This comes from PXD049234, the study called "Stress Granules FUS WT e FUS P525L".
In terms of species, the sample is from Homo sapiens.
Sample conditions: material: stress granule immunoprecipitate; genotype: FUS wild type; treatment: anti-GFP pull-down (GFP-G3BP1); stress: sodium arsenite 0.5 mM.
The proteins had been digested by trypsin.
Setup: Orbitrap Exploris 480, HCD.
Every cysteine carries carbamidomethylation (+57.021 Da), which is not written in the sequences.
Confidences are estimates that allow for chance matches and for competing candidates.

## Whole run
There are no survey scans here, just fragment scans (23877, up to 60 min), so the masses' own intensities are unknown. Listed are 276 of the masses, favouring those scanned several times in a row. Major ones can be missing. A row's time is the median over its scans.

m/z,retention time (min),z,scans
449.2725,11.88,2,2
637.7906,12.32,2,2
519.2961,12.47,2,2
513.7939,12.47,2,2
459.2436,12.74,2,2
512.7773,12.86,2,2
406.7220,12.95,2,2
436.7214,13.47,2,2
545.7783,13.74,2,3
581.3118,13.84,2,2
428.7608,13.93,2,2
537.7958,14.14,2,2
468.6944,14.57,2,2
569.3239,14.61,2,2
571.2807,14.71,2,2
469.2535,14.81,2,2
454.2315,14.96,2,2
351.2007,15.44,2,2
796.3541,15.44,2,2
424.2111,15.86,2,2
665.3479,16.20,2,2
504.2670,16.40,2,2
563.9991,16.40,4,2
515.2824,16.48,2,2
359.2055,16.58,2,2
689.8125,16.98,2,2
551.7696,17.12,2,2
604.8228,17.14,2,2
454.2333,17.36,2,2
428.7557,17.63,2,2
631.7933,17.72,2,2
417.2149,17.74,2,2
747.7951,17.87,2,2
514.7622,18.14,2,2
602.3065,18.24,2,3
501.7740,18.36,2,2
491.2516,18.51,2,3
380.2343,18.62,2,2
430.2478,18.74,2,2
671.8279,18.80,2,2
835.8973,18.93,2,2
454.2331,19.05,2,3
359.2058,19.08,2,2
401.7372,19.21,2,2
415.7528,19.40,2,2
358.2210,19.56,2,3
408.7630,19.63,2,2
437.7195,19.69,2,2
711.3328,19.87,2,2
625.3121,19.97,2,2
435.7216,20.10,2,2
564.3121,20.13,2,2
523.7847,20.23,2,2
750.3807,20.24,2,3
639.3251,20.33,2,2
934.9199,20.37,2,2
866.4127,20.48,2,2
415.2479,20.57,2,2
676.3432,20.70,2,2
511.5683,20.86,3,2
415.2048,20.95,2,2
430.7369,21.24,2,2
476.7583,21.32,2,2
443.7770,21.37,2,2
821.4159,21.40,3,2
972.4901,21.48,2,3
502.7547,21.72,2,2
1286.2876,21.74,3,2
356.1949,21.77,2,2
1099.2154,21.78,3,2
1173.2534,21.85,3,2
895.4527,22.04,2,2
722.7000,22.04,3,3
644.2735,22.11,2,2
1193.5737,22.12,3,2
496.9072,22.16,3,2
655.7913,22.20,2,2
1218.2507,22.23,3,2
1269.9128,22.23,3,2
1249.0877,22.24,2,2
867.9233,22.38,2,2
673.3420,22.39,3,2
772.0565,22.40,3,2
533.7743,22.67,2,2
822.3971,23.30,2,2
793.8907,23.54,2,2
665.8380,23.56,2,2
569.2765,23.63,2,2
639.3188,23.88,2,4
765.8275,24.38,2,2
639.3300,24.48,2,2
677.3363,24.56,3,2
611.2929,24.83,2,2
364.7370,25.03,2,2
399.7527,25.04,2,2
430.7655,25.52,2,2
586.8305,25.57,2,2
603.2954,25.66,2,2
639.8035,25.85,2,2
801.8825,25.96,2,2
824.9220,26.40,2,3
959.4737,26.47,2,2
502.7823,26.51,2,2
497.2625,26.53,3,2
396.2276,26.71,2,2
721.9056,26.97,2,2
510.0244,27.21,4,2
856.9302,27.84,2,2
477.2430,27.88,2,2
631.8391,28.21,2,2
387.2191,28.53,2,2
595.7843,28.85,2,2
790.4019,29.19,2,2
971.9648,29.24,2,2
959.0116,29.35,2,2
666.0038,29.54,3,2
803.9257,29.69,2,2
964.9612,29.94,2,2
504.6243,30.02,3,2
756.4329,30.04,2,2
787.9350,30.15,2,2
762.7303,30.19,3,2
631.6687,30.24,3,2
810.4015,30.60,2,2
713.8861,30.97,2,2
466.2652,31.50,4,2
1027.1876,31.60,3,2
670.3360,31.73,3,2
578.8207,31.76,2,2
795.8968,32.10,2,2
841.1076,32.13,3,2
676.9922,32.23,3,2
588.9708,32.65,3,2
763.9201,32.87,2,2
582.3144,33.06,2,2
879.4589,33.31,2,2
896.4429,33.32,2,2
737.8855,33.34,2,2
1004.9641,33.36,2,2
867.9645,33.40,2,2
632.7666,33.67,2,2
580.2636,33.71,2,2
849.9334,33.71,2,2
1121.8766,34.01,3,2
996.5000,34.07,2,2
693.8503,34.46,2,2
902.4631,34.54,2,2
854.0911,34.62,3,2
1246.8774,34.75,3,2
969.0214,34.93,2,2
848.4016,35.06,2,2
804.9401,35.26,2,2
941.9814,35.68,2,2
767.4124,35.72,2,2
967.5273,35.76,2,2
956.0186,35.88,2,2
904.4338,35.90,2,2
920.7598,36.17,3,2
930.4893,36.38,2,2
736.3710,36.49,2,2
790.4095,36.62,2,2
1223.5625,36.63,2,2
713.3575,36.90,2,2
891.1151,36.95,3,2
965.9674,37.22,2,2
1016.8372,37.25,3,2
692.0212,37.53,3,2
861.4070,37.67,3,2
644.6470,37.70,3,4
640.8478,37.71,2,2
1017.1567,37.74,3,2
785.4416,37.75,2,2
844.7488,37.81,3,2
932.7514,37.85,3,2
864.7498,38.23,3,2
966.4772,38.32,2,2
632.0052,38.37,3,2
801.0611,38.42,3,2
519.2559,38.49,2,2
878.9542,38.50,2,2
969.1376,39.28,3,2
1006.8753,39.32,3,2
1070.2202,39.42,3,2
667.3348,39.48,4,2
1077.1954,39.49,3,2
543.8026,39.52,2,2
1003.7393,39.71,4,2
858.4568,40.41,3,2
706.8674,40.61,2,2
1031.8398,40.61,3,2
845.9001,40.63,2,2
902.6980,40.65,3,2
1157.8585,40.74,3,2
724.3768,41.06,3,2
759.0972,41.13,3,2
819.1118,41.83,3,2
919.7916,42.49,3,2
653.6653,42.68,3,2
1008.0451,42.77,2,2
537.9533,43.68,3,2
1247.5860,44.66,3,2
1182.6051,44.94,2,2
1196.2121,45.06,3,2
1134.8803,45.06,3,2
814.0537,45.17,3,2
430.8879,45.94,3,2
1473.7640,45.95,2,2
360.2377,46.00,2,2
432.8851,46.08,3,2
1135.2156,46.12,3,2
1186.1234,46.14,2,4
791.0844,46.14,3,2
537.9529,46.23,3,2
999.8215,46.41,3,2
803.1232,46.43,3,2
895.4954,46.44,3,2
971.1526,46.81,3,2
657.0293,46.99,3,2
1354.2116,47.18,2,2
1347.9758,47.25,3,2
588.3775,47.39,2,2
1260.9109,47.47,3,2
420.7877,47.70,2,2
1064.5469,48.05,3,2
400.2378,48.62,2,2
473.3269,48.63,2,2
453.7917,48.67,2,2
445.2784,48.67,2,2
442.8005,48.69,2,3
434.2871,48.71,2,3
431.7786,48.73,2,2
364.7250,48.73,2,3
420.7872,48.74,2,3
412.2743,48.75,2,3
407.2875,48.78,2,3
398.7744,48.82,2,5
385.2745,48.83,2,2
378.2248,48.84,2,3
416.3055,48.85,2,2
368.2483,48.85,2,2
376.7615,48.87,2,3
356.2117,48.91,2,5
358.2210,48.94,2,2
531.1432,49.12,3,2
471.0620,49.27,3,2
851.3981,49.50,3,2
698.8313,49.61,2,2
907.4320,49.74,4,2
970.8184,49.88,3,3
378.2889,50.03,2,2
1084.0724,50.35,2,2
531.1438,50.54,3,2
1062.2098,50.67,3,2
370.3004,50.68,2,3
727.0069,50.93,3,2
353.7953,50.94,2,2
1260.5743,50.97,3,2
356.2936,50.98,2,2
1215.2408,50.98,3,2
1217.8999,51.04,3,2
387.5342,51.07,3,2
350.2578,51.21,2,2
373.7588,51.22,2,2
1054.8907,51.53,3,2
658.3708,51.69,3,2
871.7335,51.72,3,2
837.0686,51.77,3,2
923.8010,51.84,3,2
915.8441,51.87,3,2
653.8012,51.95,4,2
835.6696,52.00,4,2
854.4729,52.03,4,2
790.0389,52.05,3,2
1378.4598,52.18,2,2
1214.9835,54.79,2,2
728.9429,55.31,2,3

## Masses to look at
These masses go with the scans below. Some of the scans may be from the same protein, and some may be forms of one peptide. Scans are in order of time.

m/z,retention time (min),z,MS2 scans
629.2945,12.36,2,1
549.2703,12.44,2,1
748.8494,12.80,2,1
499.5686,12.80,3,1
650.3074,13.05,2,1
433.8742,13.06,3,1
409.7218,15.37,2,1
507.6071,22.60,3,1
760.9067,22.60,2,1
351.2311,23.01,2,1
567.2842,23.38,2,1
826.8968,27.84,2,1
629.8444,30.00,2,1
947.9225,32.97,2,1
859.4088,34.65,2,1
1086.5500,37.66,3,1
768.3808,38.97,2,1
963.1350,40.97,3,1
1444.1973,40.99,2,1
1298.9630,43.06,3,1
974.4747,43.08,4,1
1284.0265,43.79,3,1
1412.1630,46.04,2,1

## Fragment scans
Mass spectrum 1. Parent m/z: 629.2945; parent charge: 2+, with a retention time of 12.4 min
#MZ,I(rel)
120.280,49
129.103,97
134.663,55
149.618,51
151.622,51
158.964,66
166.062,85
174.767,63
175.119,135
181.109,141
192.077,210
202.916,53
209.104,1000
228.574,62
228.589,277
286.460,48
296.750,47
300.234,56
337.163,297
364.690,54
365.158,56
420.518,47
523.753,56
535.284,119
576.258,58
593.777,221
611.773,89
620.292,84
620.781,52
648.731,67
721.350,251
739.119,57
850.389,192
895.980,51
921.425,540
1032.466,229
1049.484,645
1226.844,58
Possible peptides:
#1 AHQAEGESSSVR: 99%
From: Centrosomal protein of 135 kDa (CEP135, Q66GS9)
Ion assignments:
b2	209.104
y10	1049.484
y9	921.425
b3	337.163
y7	721.350
y10-NH3	1032.466
y11²⁺	593.777
y8	850.389
a2	181.109
y1	175.119
y5	535.284
precursor-H2O²⁺	620.292
b6-H2O	576.258
precursor-NH3²⁺	620.781

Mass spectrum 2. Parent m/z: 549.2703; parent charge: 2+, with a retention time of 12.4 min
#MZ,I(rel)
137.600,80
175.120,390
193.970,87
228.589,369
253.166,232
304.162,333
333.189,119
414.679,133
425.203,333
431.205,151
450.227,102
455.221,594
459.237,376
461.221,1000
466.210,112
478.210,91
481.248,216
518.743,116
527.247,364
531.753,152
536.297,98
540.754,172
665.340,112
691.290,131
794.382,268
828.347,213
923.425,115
Possible peptides:
#1 LRHEEEER: 99%
From: GRB10-interacting GYF protein 2 (GIGYF2, Q6Y7W6)
Ion assignments:
y1	175.120
y2	304.162
b6	794.382
b2-NH3	253.166
y6	828.347
precursor-NH3²⁺	540.754
y6²⁺	414.679
y5	691.290
b7	923.425
b5	665.340
b4	536.297

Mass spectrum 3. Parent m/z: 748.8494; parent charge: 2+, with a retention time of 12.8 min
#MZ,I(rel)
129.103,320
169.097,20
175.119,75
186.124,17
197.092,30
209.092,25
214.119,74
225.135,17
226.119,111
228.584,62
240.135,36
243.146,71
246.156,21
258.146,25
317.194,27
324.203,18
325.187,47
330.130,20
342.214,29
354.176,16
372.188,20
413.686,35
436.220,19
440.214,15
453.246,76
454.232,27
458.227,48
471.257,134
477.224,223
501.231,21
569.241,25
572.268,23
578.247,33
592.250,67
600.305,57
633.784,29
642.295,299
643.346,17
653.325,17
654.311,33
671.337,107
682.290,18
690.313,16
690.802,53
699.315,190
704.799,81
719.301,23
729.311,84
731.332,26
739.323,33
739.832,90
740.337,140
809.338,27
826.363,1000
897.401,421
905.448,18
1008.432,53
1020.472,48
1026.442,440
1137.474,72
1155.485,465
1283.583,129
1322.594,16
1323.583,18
Possible peptides:
#1 VNKEEAPHDCAAR: 99%
From: m7GpppN-mRNA hydrolase (DCP2, Q8IU60)
Ion assignments:
y7	826.363
y10	1155.485
y9	1026.442
y8	897.401
y11²⁺	642.295
y4	477.224
y12²⁺	699.315
precursor-NH3²⁺	740.337
b4	471.257
y11	1283.583
b6	671.337
y6	729.311
b4-H2O	453.246
y1	175.119
b2	214.119
y10-H2O	1137.474
NK internal	243.146
y5	592.250
b5	600.305
y12-NH3²⁺	690.802
y9-H2O	1008.432
KEEA internal	458.227
b9	1020.472
b3-NH3	325.187
KE-H2O internal	240.135
y7²⁺	413.686
b6-NH3	654.311
y10²⁺	578.247
b2-NH3	197.092
y11-NH3²⁺	633.784
b3	342.214
b4-NH3	454.232
y3	317.194
y7-NH3	809.338
KE internal	258.146
y10-H2O²⁺	569.241
NKEE internal	501.231
y2	246.156
EEA internal	330.130
NKE internal	372.188
AP internal	169.097
b8	905.448
b3-H2O	324.203
a2	186.124
a6	643.346
b6-H2O	653.325
NKE-H2O internal	354.176
b12	1322.594
y12-H2O²⁺	690.313

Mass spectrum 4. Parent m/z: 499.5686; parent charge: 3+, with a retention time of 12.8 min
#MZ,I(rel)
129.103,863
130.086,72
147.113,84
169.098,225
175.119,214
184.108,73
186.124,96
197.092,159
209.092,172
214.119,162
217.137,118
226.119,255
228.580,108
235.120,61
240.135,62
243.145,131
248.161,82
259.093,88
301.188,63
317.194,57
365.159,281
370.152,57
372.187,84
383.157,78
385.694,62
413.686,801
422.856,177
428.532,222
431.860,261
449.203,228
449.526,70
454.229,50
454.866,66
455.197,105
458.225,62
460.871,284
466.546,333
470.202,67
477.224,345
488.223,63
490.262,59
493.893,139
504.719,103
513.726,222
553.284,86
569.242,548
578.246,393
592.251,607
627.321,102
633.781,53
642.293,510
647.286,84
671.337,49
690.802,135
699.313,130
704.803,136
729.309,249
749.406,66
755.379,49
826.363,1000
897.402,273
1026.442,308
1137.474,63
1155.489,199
Same neutral mass as scan 3, at another charge and at about the same time. Shared peaks include scan 3's y7, y7²⁺, y8, y9, y10, y10²⁺, y11²⁺ and y12²⁺.
Possible peptides:
#1 VNKEEAPHDCAAR: 99%
From: m7GpppN-mRNA hydrolase (DCP2, Q8IU60)
Ion assignments:
y7	826.363
y7²⁺	413.686
y5	592.251
y10-H2O²⁺	569.242
y11²⁺	642.293
y10²⁺	578.246
y4	477.224
y12³⁺	466.546
y9	1026.442
y6²⁺	365.159
y8	897.402
y6	729.309
y8²⁺	449.203
AP internal	169.098
y11³⁺	428.532
y9²⁺	513.726
y1	175.119
y10	1155.489
b2	214.119
b2-NH3	197.092
precursor-NH3³⁺	493.893
y12-NH3²⁺	690.802
NK internal	243.145
y12²⁺	699.313
y9-H2O²⁺	504.719
a2	186.124
EE internal	259.093
NKE internal	372.187
y10-H2O	1137.474
KEEA internal	458.225
PH internal	235.120
y3	317.194
y11-NH3²⁺	633.781
b4-NH3	454.229
b6	671.337

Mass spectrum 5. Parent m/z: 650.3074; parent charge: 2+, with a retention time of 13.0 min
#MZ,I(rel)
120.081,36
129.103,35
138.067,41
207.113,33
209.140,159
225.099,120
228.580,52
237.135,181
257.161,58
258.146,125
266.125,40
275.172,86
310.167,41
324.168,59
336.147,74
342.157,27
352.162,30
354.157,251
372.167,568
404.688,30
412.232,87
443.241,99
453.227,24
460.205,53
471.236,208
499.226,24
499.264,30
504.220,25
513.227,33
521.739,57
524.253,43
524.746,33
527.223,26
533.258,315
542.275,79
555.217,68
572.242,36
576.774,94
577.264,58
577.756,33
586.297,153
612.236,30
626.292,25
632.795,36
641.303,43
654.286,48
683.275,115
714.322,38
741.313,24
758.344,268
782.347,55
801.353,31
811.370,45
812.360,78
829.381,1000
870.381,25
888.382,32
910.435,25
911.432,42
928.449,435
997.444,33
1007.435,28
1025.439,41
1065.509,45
Possible peptides:
#1 FSHVAGDSSHQK: 99%
From: Centrosomal protein of 135 kDa (CEP135, Q66GS9)
Ion assignments:
y8	829.381
b3	372.167
y9	928.449
y10²⁺	533.258
y7	758.344
b3-H2O	354.157
b4	471.236
HV internal	237.135
HV-CO internal	209.140
y5	586.297
y2-NH3	258.146
SH internal	225.099
a4	443.241
y11²⁺	576.774
y3	412.232
y2	275.172
b5	542.275
y8-NH3	812.360
SHV internal	324.168
y2-H2O	257.161
y10	1065.509
y8-H2O	811.370
precursor-H2O²⁺	641.303
y9-NH3	911.432
b10	1025.439
HQ internal	266.125
b7	714.322
imm F	120.081
y1-H2O	129.103
y10-NH3²⁺	524.746
a2	207.113
b10²⁺	513.227
a10	997.444
b9	888.382
b8	801.353
y4	499.264
b10-H2O	1007.435
y6-H2O²⁺	342.157
b10-H2O²⁺	504.220
b9-H2O	870.381
y9-H2O	910.435
y7-NH3	741.313
b4-H2O	453.227

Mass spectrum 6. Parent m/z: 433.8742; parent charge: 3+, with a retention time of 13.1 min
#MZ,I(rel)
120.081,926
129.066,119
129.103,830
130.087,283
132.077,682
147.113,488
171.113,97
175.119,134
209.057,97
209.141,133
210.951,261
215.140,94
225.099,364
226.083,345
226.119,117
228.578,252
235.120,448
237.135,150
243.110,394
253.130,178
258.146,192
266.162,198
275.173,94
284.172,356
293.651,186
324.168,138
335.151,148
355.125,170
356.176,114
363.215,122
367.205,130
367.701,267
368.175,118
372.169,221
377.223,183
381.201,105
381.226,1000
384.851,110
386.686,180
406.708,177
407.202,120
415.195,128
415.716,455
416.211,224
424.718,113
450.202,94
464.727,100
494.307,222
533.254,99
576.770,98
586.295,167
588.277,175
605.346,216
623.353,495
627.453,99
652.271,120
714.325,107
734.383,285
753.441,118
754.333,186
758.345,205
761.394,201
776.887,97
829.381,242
Same neutral mass as scan 5, in a different charge state and at about the same time. The peaks in common include scan 5's b3, b7, y2, y5, y7, y8, y10²⁺ and y11²⁺.
Possible peptides:
#1 FSHVAGDSSHQK: 99%
From: Centrosomal protein of 135 kDa (CEP135, Q66GS9)
Ion assignments:
imm F	120.081
y1-H2O	129.103
y1	147.113
y1-NH3	130.087
y8	829.381
b3	372.169
y7	758.345
y2-NH3	258.146
y5²⁺	293.651
y5	586.295
SHV internal	324.168
y8²⁺	415.195
y11³⁺	384.851
b7	714.325
y9²⁺	464.727
y10²⁺	533.254
y11²⁺	576.770
y2	275.173

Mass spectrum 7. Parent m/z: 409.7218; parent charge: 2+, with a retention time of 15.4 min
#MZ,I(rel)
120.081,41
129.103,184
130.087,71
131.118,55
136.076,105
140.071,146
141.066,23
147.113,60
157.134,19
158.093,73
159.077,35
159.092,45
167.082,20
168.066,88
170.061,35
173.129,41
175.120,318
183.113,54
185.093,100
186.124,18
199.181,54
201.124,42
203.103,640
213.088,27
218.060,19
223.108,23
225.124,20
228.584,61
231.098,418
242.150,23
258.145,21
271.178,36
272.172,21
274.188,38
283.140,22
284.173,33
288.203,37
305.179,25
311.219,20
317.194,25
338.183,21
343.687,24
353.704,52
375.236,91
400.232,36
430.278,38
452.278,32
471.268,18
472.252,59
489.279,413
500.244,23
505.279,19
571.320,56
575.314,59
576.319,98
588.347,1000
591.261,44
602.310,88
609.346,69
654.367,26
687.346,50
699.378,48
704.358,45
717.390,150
Possible peptides:
#1 TEVNSLR: 99%
From: Centrosomal protein of 135 kDa (CEP135, Q66GS9)
Ion assignments:
y5	588.347
a2	203.103
b2	231.098
y4	489.279
y1	175.120
y6	717.390
y3	375.236
y1-NH3	158.093
y4-NH3	472.252
y5-NH3	571.320
SL-H2O internal	183.113
y6-H2O	699.378
SL internal	201.124
SL-CO internal	173.129
y2	288.203
y2-NH3	271.178
b2-H2O	213.088
y4-H2O	471.268

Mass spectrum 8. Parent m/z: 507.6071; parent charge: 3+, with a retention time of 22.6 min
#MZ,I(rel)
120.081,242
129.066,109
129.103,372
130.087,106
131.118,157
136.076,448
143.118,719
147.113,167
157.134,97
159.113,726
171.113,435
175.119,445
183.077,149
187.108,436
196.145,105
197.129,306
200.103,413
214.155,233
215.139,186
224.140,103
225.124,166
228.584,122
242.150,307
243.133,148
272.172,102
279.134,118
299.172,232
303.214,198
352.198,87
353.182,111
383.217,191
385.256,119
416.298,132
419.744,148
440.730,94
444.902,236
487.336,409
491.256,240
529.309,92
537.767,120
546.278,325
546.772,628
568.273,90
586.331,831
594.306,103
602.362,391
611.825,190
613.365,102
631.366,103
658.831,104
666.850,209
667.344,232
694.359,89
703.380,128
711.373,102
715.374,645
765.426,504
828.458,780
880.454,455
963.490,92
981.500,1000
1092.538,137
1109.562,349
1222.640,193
Possible peptides:
#1 VAQLQTDYDALKR: 99%
From: Centrosomal protein of 135 kDa (CEP135, Q66GS9)
Ion assignments:
y8	981.500
a2	143.118
y9-NH3²⁺	546.772
y6	765.426
y7	880.454
imm Y	136.076
y1	175.119
b2	171.113
AQ internal	200.103
y4	487.336
y5	602.362
y9	1109.562
y9-H2O²⁺	546.278
QL internal	242.150
y8²⁺	491.256
QL-CO internal	214.155
b3	299.172
y11-NH3²⁺	667.344
y11-H2O²⁺	666.850
y2	303.214
y10	1222.640
y6²⁺	383.217
y10²⁺	611.825
y9-NH3	1092.538
y3	416.298
y12²⁺	711.373
y7²⁺	440.730
y8-H2O	963.490

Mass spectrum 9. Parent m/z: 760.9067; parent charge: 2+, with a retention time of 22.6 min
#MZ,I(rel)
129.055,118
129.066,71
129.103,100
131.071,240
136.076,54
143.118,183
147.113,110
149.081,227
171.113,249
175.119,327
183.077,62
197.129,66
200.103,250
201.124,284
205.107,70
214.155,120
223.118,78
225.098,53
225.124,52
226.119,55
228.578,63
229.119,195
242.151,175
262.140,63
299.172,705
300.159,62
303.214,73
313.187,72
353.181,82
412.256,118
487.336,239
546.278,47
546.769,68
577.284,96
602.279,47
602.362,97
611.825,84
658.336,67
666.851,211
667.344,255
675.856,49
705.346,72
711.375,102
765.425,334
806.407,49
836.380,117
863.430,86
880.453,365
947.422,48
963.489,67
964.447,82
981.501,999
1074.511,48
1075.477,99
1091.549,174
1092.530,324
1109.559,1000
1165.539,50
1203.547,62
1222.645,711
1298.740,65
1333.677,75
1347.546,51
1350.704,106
The same neutral mass as scan 8, at another charge and at about the same time. Shared peaks include scan 8's y5, y6, y7, y8, y9, y10, y10²⁺ and y12²⁺.
Possible peptides:
#1 VAQLQTDYDALKR: 99%
From: Centrosomal protein of 135 kDa (CEP135, Q66GS9)
Ion assignments:
y9	1109.559
y8	981.501
y10	1222.645
b3	299.172
y7	880.453
y6	765.425
y1	175.119
y9-NH3	1092.530
y11-NH3²⁺	667.344
AQ internal	200.103
b2	171.113
y4	487.336
y11-H2O²⁺	666.851
a2	143.118
QL internal	242.151
y9-H2O	1091.549
QL-CO internal	214.155
b4	412.256
y11	1350.704
y12²⁺	711.375
y5	602.362
y7-NH3	863.430
y10²⁺	611.825
y11-NH3	1333.677
y2	303.214
AQL internal	313.187
y9-NH3²⁺	546.769
y8-H2O	963.489
imm Y	136.076
y11²⁺	675.856
y9-H2O²⁺	546.278

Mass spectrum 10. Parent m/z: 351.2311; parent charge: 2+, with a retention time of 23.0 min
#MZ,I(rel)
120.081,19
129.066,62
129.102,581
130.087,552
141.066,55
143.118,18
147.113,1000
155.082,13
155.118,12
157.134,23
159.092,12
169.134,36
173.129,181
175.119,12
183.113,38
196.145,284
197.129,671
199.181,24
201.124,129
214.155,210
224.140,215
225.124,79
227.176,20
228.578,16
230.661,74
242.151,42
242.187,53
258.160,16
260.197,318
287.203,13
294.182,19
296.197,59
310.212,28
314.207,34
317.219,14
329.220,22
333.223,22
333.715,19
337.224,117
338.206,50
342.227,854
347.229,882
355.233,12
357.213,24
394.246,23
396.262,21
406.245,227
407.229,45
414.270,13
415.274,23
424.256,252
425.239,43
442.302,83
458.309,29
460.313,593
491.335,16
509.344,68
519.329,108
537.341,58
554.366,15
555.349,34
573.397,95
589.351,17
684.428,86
Possible peptides:
#1 LAGLSLK: 95%
From: Dynactin subunit 4 (DCTN4, Q9UJW0) (or a close relative)
Ion assignments:
y1	147.113
y3	347.229
precursor-H2O²⁺	342.227
y4	460.313
y1-H2O	129.102
y1-NH3	130.087
y2	260.197
b5-H2O	424.256
b3-H2O	224.140
a3	214.155
LS-CO internal	173.129
LS internal	201.124
b4-H2O	337.224
y4-H2O	442.302
y4²⁺	230.661
AG internal	129.066
LSL-H2O internal	296.197
b6-H2O	537.341
y2-H2O	242.187
b3	242.151
LS-H2O internal	183.113
b6	555.349
LSL internal	314.207
a2	157.134
y3-H2O	329.220
b4	355.233

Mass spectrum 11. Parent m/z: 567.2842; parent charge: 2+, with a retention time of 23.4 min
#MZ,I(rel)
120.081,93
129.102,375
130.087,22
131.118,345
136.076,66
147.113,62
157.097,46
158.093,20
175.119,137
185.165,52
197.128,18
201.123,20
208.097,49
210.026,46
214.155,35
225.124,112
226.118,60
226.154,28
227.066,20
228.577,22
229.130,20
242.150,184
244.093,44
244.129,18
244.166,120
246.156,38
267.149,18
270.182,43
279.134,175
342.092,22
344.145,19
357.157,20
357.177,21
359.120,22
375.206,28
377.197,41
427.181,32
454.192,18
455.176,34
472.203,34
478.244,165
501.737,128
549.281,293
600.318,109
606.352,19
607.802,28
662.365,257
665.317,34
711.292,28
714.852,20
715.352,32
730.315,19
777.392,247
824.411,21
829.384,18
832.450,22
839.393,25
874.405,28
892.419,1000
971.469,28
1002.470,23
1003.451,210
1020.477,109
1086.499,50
Possible peptides:
#1 LQDDLATMAR: 99%
From: Centrosomal protein of 135 kDa (CEP135, Q66GS9)
Ion assignments:
y8	892.419
y5	549.281
y6	662.365
y7	777.392
y9-NH3	1003.451
b2	242.150
y4	478.244
y1	175.119
y9-H2O²⁺	501.737
b2-NH3	225.124
y9	1020.477
QD internal	244.093
y3	377.197
y2	246.156
a2	214.155
b4-NH3	455.176
b4	472.203
y8-H2O	874.405
y9-H2O	1002.470
QDD internal	359.120
b3	357.177
y2-NH3	229.130
y1-NH3	158.093
DDL internal	344.145
b4-H2O	454.192

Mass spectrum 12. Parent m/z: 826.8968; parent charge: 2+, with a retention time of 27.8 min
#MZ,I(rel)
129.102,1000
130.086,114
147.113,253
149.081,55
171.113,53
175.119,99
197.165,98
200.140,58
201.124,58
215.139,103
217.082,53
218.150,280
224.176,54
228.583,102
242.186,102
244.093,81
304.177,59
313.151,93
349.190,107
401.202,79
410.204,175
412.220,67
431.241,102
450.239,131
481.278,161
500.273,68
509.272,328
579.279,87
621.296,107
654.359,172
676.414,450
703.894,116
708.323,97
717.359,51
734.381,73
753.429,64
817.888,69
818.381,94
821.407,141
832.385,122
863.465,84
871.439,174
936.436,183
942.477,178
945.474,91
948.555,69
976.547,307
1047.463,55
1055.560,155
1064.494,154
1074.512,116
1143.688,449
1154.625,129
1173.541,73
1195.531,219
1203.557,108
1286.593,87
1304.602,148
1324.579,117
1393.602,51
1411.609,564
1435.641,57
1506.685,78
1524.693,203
Possible peptides:
#1 KLSEMQDLEETMAK: 99%
From: Centrosomal protein of 135 kDa (CEP135, Q66GS9)
Ion assignments:
y1-H2O	129.102
y12	1411.609
y2	218.150
y1	147.113
y10	1195.531
y13	1524.693
y8	936.436
y9	1064.494
b11	1304.602
y7	821.407
y4	450.239
b7	832.385
y11	1324.579
b9	1074.512
y1-NH3	130.086
b10	1203.557
y3	349.190
b2	242.186
y6	708.323
precursor-NH3²⁺	818.381
b8	945.474
b11-H2O	1286.593
y5	579.279
QD internal	244.093
b13	1506.685
precursor-H2O²⁺	817.888
y2-H2O	200.140
y2-NH3	201.124
b12	1435.641
y9-NH3	1047.463
b2-H2O	224.176
SE internal	217.082
b6	717.359
y12-H2O	1393.602

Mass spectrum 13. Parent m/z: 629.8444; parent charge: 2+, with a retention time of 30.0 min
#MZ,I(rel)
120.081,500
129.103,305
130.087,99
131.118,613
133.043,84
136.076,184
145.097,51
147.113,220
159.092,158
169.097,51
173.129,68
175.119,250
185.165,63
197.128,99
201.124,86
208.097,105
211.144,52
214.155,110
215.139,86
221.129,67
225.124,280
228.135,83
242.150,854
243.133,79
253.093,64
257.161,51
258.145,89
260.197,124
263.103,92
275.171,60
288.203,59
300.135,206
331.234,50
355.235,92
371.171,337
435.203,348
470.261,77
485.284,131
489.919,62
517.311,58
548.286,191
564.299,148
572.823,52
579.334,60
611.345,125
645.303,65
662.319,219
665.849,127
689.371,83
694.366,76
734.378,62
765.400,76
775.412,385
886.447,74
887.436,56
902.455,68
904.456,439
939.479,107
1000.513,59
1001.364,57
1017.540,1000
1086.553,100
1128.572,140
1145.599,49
Possible peptides:
#1 LQLELNLCQK: 99%
From: Centrosomal protein of 135 kDa (CEP135, Q66GS9)
Ion assignments:
y8	1017.540
b2	242.150
y7	904.456
y6	775.412
y3	435.203
y1-H2O	129.103
b2-NH3	225.124
y1	147.113
y4	548.286
y9-H2O²⁺	564.299
y9-NH3	1128.572
a2	214.155
y1-NH3	130.087
b3	355.235
y2-NH3	258.145
LE-CO internal	215.139
imm C(cam)	133.043
LN internal	228.135
LE internal	243.133
LELN internal	470.261
y7-H2O	886.447
y5-NH3	645.303
y2	275.171
y8-NH3	1000.513
y7-NH3	887.436
y2-H2O	257.161
y9	1145.599

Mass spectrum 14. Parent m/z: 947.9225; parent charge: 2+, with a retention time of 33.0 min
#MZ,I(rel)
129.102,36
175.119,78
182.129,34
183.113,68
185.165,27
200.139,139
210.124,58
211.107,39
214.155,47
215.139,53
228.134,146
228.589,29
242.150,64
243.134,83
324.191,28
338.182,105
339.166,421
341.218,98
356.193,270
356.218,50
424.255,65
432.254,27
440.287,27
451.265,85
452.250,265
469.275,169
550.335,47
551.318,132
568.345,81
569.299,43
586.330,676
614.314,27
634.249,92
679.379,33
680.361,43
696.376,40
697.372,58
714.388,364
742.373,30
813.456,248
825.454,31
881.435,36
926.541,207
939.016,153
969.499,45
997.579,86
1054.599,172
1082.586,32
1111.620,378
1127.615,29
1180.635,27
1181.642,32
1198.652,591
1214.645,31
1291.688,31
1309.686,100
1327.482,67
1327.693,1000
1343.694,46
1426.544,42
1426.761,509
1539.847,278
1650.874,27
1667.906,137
Possible peptides:
#1 EIILVDDFSNDPDDCK: 90%
From: Polypeptide N-acetylgalactosaminyltransferase 14 (GALNT14, Q96FL9)
Ion assignments:
y5	634.249
b2	243.134
y11	1327.482
a2	215.139
b3	356.218
y12	1426.544
y1-H2O	129.102

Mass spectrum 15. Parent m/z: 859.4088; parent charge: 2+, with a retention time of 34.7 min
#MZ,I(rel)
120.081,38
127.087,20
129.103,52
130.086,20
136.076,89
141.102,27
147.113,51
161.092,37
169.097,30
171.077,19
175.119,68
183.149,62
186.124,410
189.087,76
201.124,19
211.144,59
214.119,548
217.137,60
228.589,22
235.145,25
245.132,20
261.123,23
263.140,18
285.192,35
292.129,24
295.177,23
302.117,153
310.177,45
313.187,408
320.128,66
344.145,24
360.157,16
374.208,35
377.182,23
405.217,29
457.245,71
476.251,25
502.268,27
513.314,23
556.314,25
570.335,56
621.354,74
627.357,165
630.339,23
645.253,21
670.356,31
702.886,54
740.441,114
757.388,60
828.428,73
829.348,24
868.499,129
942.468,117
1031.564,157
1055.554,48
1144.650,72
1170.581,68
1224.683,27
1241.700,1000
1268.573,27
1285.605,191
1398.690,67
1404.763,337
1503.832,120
Possible peptides:
#1 TSMIDDLNASNVFYK: 99%
From: Cilium assembly protein DZIP1 (DZIP1, Q86YF9)
Ion assignments:
y11	1285.605
b3-H2O	302.117
y8	942.468
imm Y	136.076
b2	189.087
y7	828.428
y3	457.245
y10	1170.581
y12	1398.690
b3	320.128
y6	757.388
y1-H2O	129.103
y1	147.113
y9	1055.554
y2	310.177
imm F	120.081
a2	161.092
y5	670.356
y11-NH3	1268.573
y4	556.314
a3	292.129
IDD internal	344.145
b6-H2O	645.253
y1-NH3	130.086
b2-H2O	171.077
MID internal	360.157

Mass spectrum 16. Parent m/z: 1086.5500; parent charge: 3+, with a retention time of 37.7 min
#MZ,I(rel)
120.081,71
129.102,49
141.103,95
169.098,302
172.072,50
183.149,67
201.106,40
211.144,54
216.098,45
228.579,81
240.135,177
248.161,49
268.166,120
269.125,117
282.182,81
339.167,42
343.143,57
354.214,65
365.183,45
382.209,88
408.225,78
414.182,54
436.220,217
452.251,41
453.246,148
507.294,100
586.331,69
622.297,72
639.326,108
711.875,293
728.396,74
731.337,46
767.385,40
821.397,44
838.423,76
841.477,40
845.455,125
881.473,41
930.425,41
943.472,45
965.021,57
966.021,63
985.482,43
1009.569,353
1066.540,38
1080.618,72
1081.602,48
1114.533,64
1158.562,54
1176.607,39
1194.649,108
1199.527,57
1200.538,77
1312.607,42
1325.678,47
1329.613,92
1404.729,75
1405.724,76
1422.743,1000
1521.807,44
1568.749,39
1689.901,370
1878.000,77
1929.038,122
Possible peptides:
#1 GNPLAWQAFESQPAAPAVPMNAPALHTLETK: 99%
From: Cilium assembly protein DZIP1 (DZIP1, Q86YF9)
Ion assignments:
y13	1422.743
y16	1689.901
y9	1009.569
PA internal	169.098
y13²⁺	711.875
b5-NH3	436.220
PAA internal	240.135
b5	453.246
y16²⁺	845.455
y19	1929.038
PAV internal	268.166
b3	269.125
y11	1194.649
b6	639.326
PAAPAV internal	507.294
PA-CO internal	141.103
b12	1329.613
b4	382.209
PLA internal	282.182
PAAPA internal	408.225
b8	838.423
y13-NH3	1405.724
y13-H2O	1404.729
y6	728.396
b6-NH3	622.297
imm F	120.081
PL-CO internal	183.149
a4	354.214
b10	1114.533
PMN internal	343.143
y19²⁺	965.021
PMNA internal	414.182
PL internal	211.144
b2	172.072
y1-H2O	129.102
y2	248.161
y12	1325.678
SQ internal	216.098
b4-NH3	365.183
y14	1521.807
b8-NH3	821.397
b9	985.482
b12-NH3	1312.607
y7	841.477
b7	767.385
b15	1568.749

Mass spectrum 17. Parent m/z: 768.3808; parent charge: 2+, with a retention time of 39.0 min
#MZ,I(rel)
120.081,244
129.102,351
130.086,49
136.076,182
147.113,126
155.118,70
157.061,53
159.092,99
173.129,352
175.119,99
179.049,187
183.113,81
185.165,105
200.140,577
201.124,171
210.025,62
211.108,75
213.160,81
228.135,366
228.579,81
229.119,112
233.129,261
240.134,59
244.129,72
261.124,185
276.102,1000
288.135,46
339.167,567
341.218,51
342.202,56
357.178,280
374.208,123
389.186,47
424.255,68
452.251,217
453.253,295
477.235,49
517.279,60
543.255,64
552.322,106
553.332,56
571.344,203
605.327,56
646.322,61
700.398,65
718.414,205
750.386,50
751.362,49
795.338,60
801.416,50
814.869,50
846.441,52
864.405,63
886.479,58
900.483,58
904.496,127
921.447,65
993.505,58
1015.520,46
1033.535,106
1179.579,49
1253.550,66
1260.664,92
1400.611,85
Possible peptides:
#1 NIEWFSIEKLPC: 99%
From: m7GpppN-mRNA hydrolase (DCP2, Q8IU60)
Ion assignments:
y2	276.102
a2	200.140
b3-H2O	339.167
b2	228.135
SI-CO internal	173.129
b3	357.178
imm F	120.081
y1	179.049
SI internal	201.124
imm W	159.092
b10	1260.664
SI-H2O internal	183.113
b2-NH3	211.108
b4	543.255
y5	646.322
y4	517.279
y8	993.505
y7	846.441
FSIE internal	477.235
y9	1179.579
y3	389.186

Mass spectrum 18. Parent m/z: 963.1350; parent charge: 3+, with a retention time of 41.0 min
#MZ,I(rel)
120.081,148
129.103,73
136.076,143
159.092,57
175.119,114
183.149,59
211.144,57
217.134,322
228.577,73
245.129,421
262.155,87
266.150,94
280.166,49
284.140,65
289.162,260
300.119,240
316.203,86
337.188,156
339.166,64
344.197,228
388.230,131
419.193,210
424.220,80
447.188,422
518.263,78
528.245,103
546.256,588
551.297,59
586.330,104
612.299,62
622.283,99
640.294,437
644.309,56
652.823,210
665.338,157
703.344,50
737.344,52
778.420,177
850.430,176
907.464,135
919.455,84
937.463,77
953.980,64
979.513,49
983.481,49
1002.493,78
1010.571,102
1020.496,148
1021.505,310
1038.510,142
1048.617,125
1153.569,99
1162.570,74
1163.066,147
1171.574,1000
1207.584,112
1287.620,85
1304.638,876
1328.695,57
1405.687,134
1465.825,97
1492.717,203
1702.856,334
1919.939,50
Possible peptides:
#1 SDPFVPPAASSEPLSTPWNELNYVGGR: 99%
From: A-kinase anchor protein 8 (AKAP8, O43823)
Ion assignments:
y22²⁺	1171.574
y11	1304.638
b5	546.256
b4	447.188
PF internal	245.129
y15	1702.856
PF-CO internal	217.134
y9	1021.505
y3	289.162
b3	300.119
PFV internal	344.197
a4	419.193
y11²⁺	652.823
y13	1492.717
y7	778.420
y6	665.338
PPAA internal	337.188
imm F	120.081
y22-NH3²⁺	1163.066
imm Y	136.076
y8	907.464
y12	1405.687
y4	388.230
y1	175.119
y10	1207.584
b5-H2O	528.245
PPA internal	266.150
y11-NH3	1287.620
PPAAS internal	424.220
a5	518.263
y22-H2O²⁺	1162.570
PW internal	284.140
PL-CO internal	183.149
y5	551.297
imm W	159.092
PL internal	211.144
y11-NH3²⁺	644.309
y12²⁺	703.344

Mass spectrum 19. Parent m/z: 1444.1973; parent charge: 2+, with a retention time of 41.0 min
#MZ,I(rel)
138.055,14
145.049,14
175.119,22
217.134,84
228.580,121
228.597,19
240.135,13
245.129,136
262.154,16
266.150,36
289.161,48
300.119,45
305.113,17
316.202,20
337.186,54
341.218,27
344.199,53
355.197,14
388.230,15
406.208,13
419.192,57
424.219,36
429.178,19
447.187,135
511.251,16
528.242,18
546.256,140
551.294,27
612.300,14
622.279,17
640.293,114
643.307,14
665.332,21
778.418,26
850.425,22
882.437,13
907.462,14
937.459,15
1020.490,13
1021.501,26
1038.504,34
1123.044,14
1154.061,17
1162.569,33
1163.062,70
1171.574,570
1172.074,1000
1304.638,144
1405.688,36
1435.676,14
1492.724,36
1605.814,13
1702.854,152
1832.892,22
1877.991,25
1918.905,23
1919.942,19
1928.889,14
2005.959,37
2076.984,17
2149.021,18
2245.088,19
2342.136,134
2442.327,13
The same neutral mass as scan 18, at another charge and at about the same time. Shared peaks include that scan's y7, y8, y9, y11, y12, y13, y15 and y22²⁺.
Possible peptides:
#1 SDPFVPPAASSEPLSTPWNELNYVGGR: 99%
From: A-kinase anchor protein 8 (AKAP8, O43823)
Ion assignments:
y22²⁺ 13C	1172.074
y22²⁺	1171.574
y15	1702.854
y11	1304.638
b5	546.256
PF internal	245.129
b4	447.187
y22	2342.136
PF-CO internal	217.134
y22-NH3²⁺	1163.062
a4	419.192
PPAA internal	337.186
PFV internal	344.199
y3	289.161
b3	300.119
y18	2005.959
y12	1405.688
PPA internal	266.150
y13	1492.724
PPAAS internal	424.219
y22-H2O²⁺	1162.569
y5	551.294
y7	778.418
y9	1021.501
y1	175.119
y6	665.332
y21	2245.088
b4-H2O	429.178
b5-H2O	528.242
y19	2076.984
PPAASS internal	511.251
y4	388.230
y8	907.462
y21²⁺	1123.044
precursor-NH3²⁺	1435.676
b6	643.307
y14	1605.814
b9	882.437
PAA internal	240.135

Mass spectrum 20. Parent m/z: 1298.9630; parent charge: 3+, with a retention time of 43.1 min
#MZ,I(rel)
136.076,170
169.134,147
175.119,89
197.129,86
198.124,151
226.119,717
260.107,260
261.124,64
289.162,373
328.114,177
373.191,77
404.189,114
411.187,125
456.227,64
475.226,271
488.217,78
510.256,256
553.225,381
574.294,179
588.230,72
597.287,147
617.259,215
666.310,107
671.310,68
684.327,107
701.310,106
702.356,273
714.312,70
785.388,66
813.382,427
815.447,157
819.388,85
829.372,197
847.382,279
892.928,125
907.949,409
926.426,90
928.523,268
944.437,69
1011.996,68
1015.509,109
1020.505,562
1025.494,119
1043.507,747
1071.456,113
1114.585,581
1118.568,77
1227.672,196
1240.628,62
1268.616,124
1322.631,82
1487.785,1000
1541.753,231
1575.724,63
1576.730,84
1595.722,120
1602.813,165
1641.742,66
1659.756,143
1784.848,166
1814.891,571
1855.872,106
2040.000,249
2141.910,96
Possible peptides:
#1 MQIDEPVPPSEVSSYPVPQPDDPYIADLLQVADNR: 99%
From: Centrosomal protein of 135 kDa (CEP135, Q66GS9)
Ion assignments:
y13	1487.785
PQ internal	226.119
y10	1114.585
y16	1814.891
y18²⁺	1020.505
b7	813.382
y16²⁺	907.949
PQPDD internal	553.225
y2	289.162
y6	702.356
y4	475.226
y8	928.523
b2	260.107
PPSEV internal	510.256
y18	2040.000
y28²⁺	1541.753
b5	617.259
y11	1227.672
y5	574.294
PDD internal	328.114
imm Y	136.076
y14	1602.813
PQ-CO internal	198.124
PV-CO internal	169.134
PPSEVS internal	597.287
b15	1659.756
PPSE internal	411.187
y3	404.189
b17	1855.872
PDDPYI internal	701.310
y1	175.119
PV internal	197.129
b12	1322.631
b4	488.217
b3	373.191
y20²⁺	1118.568
PDDPY internal	588.230
b6	714.312
y18-NH3²⁺	1011.996
b15-H2O	1641.742
a7	785.388
YP internal	261.124

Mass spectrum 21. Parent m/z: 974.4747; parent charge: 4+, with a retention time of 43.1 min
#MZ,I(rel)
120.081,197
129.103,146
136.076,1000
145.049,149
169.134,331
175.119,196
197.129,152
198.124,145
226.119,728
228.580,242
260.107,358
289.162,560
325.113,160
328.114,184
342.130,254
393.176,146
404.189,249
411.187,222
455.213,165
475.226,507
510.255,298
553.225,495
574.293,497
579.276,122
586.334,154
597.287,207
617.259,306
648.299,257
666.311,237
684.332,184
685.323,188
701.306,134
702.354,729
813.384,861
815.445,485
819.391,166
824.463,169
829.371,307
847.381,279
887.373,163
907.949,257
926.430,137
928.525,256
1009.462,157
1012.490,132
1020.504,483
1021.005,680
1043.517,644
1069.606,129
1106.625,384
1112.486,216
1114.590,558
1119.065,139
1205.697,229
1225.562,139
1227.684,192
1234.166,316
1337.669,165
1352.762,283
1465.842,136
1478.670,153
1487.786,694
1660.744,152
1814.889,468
The same neutral mass as scan 20, at another charge and at about the same time. Recurring here: scan 20's y5, y6, y8, y10, y13, y16, y16²⁺ and y18²⁺.
Possible peptides:
#1 MQIDEPVPPSEVSSYPVPQPDDPYIADLLQVADNR: 90%
From: Centrosomal protein of 135 kDa (CEP135, Q66GS9)
Ion assignments:
imm Y	136.076
b7	813.384
y6	702.354
PQ internal	226.119
y13	1487.786
y18²⁺ 13C	1021.005
y2	289.162
y10	1114.590
y4	475.226
y5	574.293
PQPDD internal	553.225
y7	815.445
y18²⁺	1020.504
y16	1814.889
b2	260.107
PV-CO internal	169.134
b5	617.259
PPSEV internal	510.255
y16²⁺	907.949
y8	928.525
DEP internal	342.130
y3	404.189
PPSE internal	411.187
PPSEVS internal	597.287
y1	175.119
y6-NH3	685.323
PDD internal	328.114
IDEP internal	455.213
b14-H2O	1478.670
PV internal	197.129
PQ-CO internal	198.124

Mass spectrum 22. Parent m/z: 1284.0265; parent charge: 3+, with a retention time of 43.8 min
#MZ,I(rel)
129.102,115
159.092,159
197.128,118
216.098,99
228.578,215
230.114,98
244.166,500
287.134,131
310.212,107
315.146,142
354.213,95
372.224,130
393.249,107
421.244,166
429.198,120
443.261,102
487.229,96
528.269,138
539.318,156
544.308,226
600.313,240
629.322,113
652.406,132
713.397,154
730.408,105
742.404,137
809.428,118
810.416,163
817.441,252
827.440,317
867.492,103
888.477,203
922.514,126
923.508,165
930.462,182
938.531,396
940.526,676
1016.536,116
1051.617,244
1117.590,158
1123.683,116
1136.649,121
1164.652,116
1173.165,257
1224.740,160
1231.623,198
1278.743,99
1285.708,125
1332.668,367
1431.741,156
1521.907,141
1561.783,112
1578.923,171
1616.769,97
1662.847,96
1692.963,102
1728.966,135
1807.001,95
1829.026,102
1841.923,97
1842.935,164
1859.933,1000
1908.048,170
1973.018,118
Possible peptides:
#1 ITWQALNLPVITQISQALPTTEVTNTQASSVTAQPK: 99%
From: Trophinin (TRO, Q12816)
Ion assignments:
y18	1859.933
b8	940.526
y2	244.166
y13	1332.668
b7	827.440
y8	817.441
b5	600.313
y5	544.308
y9	888.477
y12	1231.623
y18²⁺	930.462
y18-H2O 13C	1842.935
b7-NH3	810.416
imm W	159.092
y11	1117.590
PVITQ internal	539.318
y14	1431.741
b6	713.397
WQ internal	315.146
PTTEV internal	528.269
PVITQI internal	652.406
SQA internal	287.134
y3	372.224
b8-H2O	922.514
b10	1136.649
PTTE internal	429.198
b2-H2O	197.128
b7-H2O	809.428
y19	1973.018
y10	1016.536
y1-H2O	129.102
LPV internal	310.212
y7	730.408
y4	443.261
SQ internal	216.098
TQ internal	230.114
y18-H2O	1841.923
TWQA internal	487.229
y3-H2O	354.213
b16	1807.001

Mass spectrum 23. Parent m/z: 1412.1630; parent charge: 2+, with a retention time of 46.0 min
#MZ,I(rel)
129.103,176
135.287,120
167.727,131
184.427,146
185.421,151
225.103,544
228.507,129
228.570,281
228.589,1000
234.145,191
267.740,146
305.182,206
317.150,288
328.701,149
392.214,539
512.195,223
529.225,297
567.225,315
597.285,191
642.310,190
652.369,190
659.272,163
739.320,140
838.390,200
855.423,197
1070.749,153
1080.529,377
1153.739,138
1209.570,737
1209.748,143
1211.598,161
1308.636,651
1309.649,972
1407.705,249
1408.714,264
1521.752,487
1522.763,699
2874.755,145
Possible peptides: unidentified

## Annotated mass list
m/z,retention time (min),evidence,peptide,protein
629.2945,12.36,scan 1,AHQAEGESSSVR,CEP135
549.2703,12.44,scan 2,LRHEEEER,GIGYF2
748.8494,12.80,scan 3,VNKEEAPHDCAAR,DCP2
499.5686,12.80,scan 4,VNKEEAPHDCAAR,DCP2
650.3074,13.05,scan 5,FSHVAGDSSHQK,CEP135
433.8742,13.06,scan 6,FSHVAGDSSHQK,CEP135
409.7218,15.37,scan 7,TEVNSLR,CEP135
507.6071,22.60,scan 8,VAQLQTDYDALKR,CEP135
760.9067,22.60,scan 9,VAQLQTDYDALKR,CEP135
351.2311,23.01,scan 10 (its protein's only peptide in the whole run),LAGLSLK,DCTN4 (or a close relative) (rests on one peptide)
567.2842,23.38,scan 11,LQDDLATMAR,CEP135
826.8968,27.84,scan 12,KLSEMQDLEETMAK,CEP135
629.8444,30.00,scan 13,LQLELNLCQK,CEP135
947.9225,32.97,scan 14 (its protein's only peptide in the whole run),EIILVDDFSNDPDDCK,GALNT14 (rests on one peptide)
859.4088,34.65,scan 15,TSMIDDLNASNVFYK,DZIP1
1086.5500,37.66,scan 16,GNPLAWQAFESQPAAPAVPMNAPALHTLETK,DZIP1
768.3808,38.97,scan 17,NIEWFSIEKLPC,DCP2
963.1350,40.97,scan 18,SDPFVPPAASSEPLSTPWNELNYVGGR,AKAP8
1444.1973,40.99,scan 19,SDPFVPPAASSEPLSTPWNELNYVGGR,AKAP8
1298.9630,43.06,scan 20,MQIDEPVPPSEVSSYPVPQPDDPYIADLLQVADNR,CEP135
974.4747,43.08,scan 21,MQIDEPVPPSEVSSYPVPQPDDPYIADLLQVADNR,CEP135
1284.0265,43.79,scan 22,ITWQALNLPVITQISQALPTTEVTNTQASSVTAQPK,TRO
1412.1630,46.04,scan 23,not assigned,-

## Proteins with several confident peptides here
- Scans 1, 5, 6, 7, 8, 9, 11, 12, 13, 20 and 21: 8 peptides of Centrosomal protein of 135 kDa (CEP135, Q66GS9). These scans cover residues 171-205, 354-377, 652-670, 823-832, 897-908 and 1086-1098 of its 1140 residues.
- Scans 3, 4 and 17: 2 peptides of m7GpppN-mRNA hydrolase (DCP2, Q8IU60). These scans cover residues 131-143 and 196-207 of its 420 residues.
- Scans 15 and 16: 2 peptides of Cilium assembly protein DZIP1 (DZIP1, Q86YF9). These scans cover residues 401-415 and 455-485 of its 867 residues.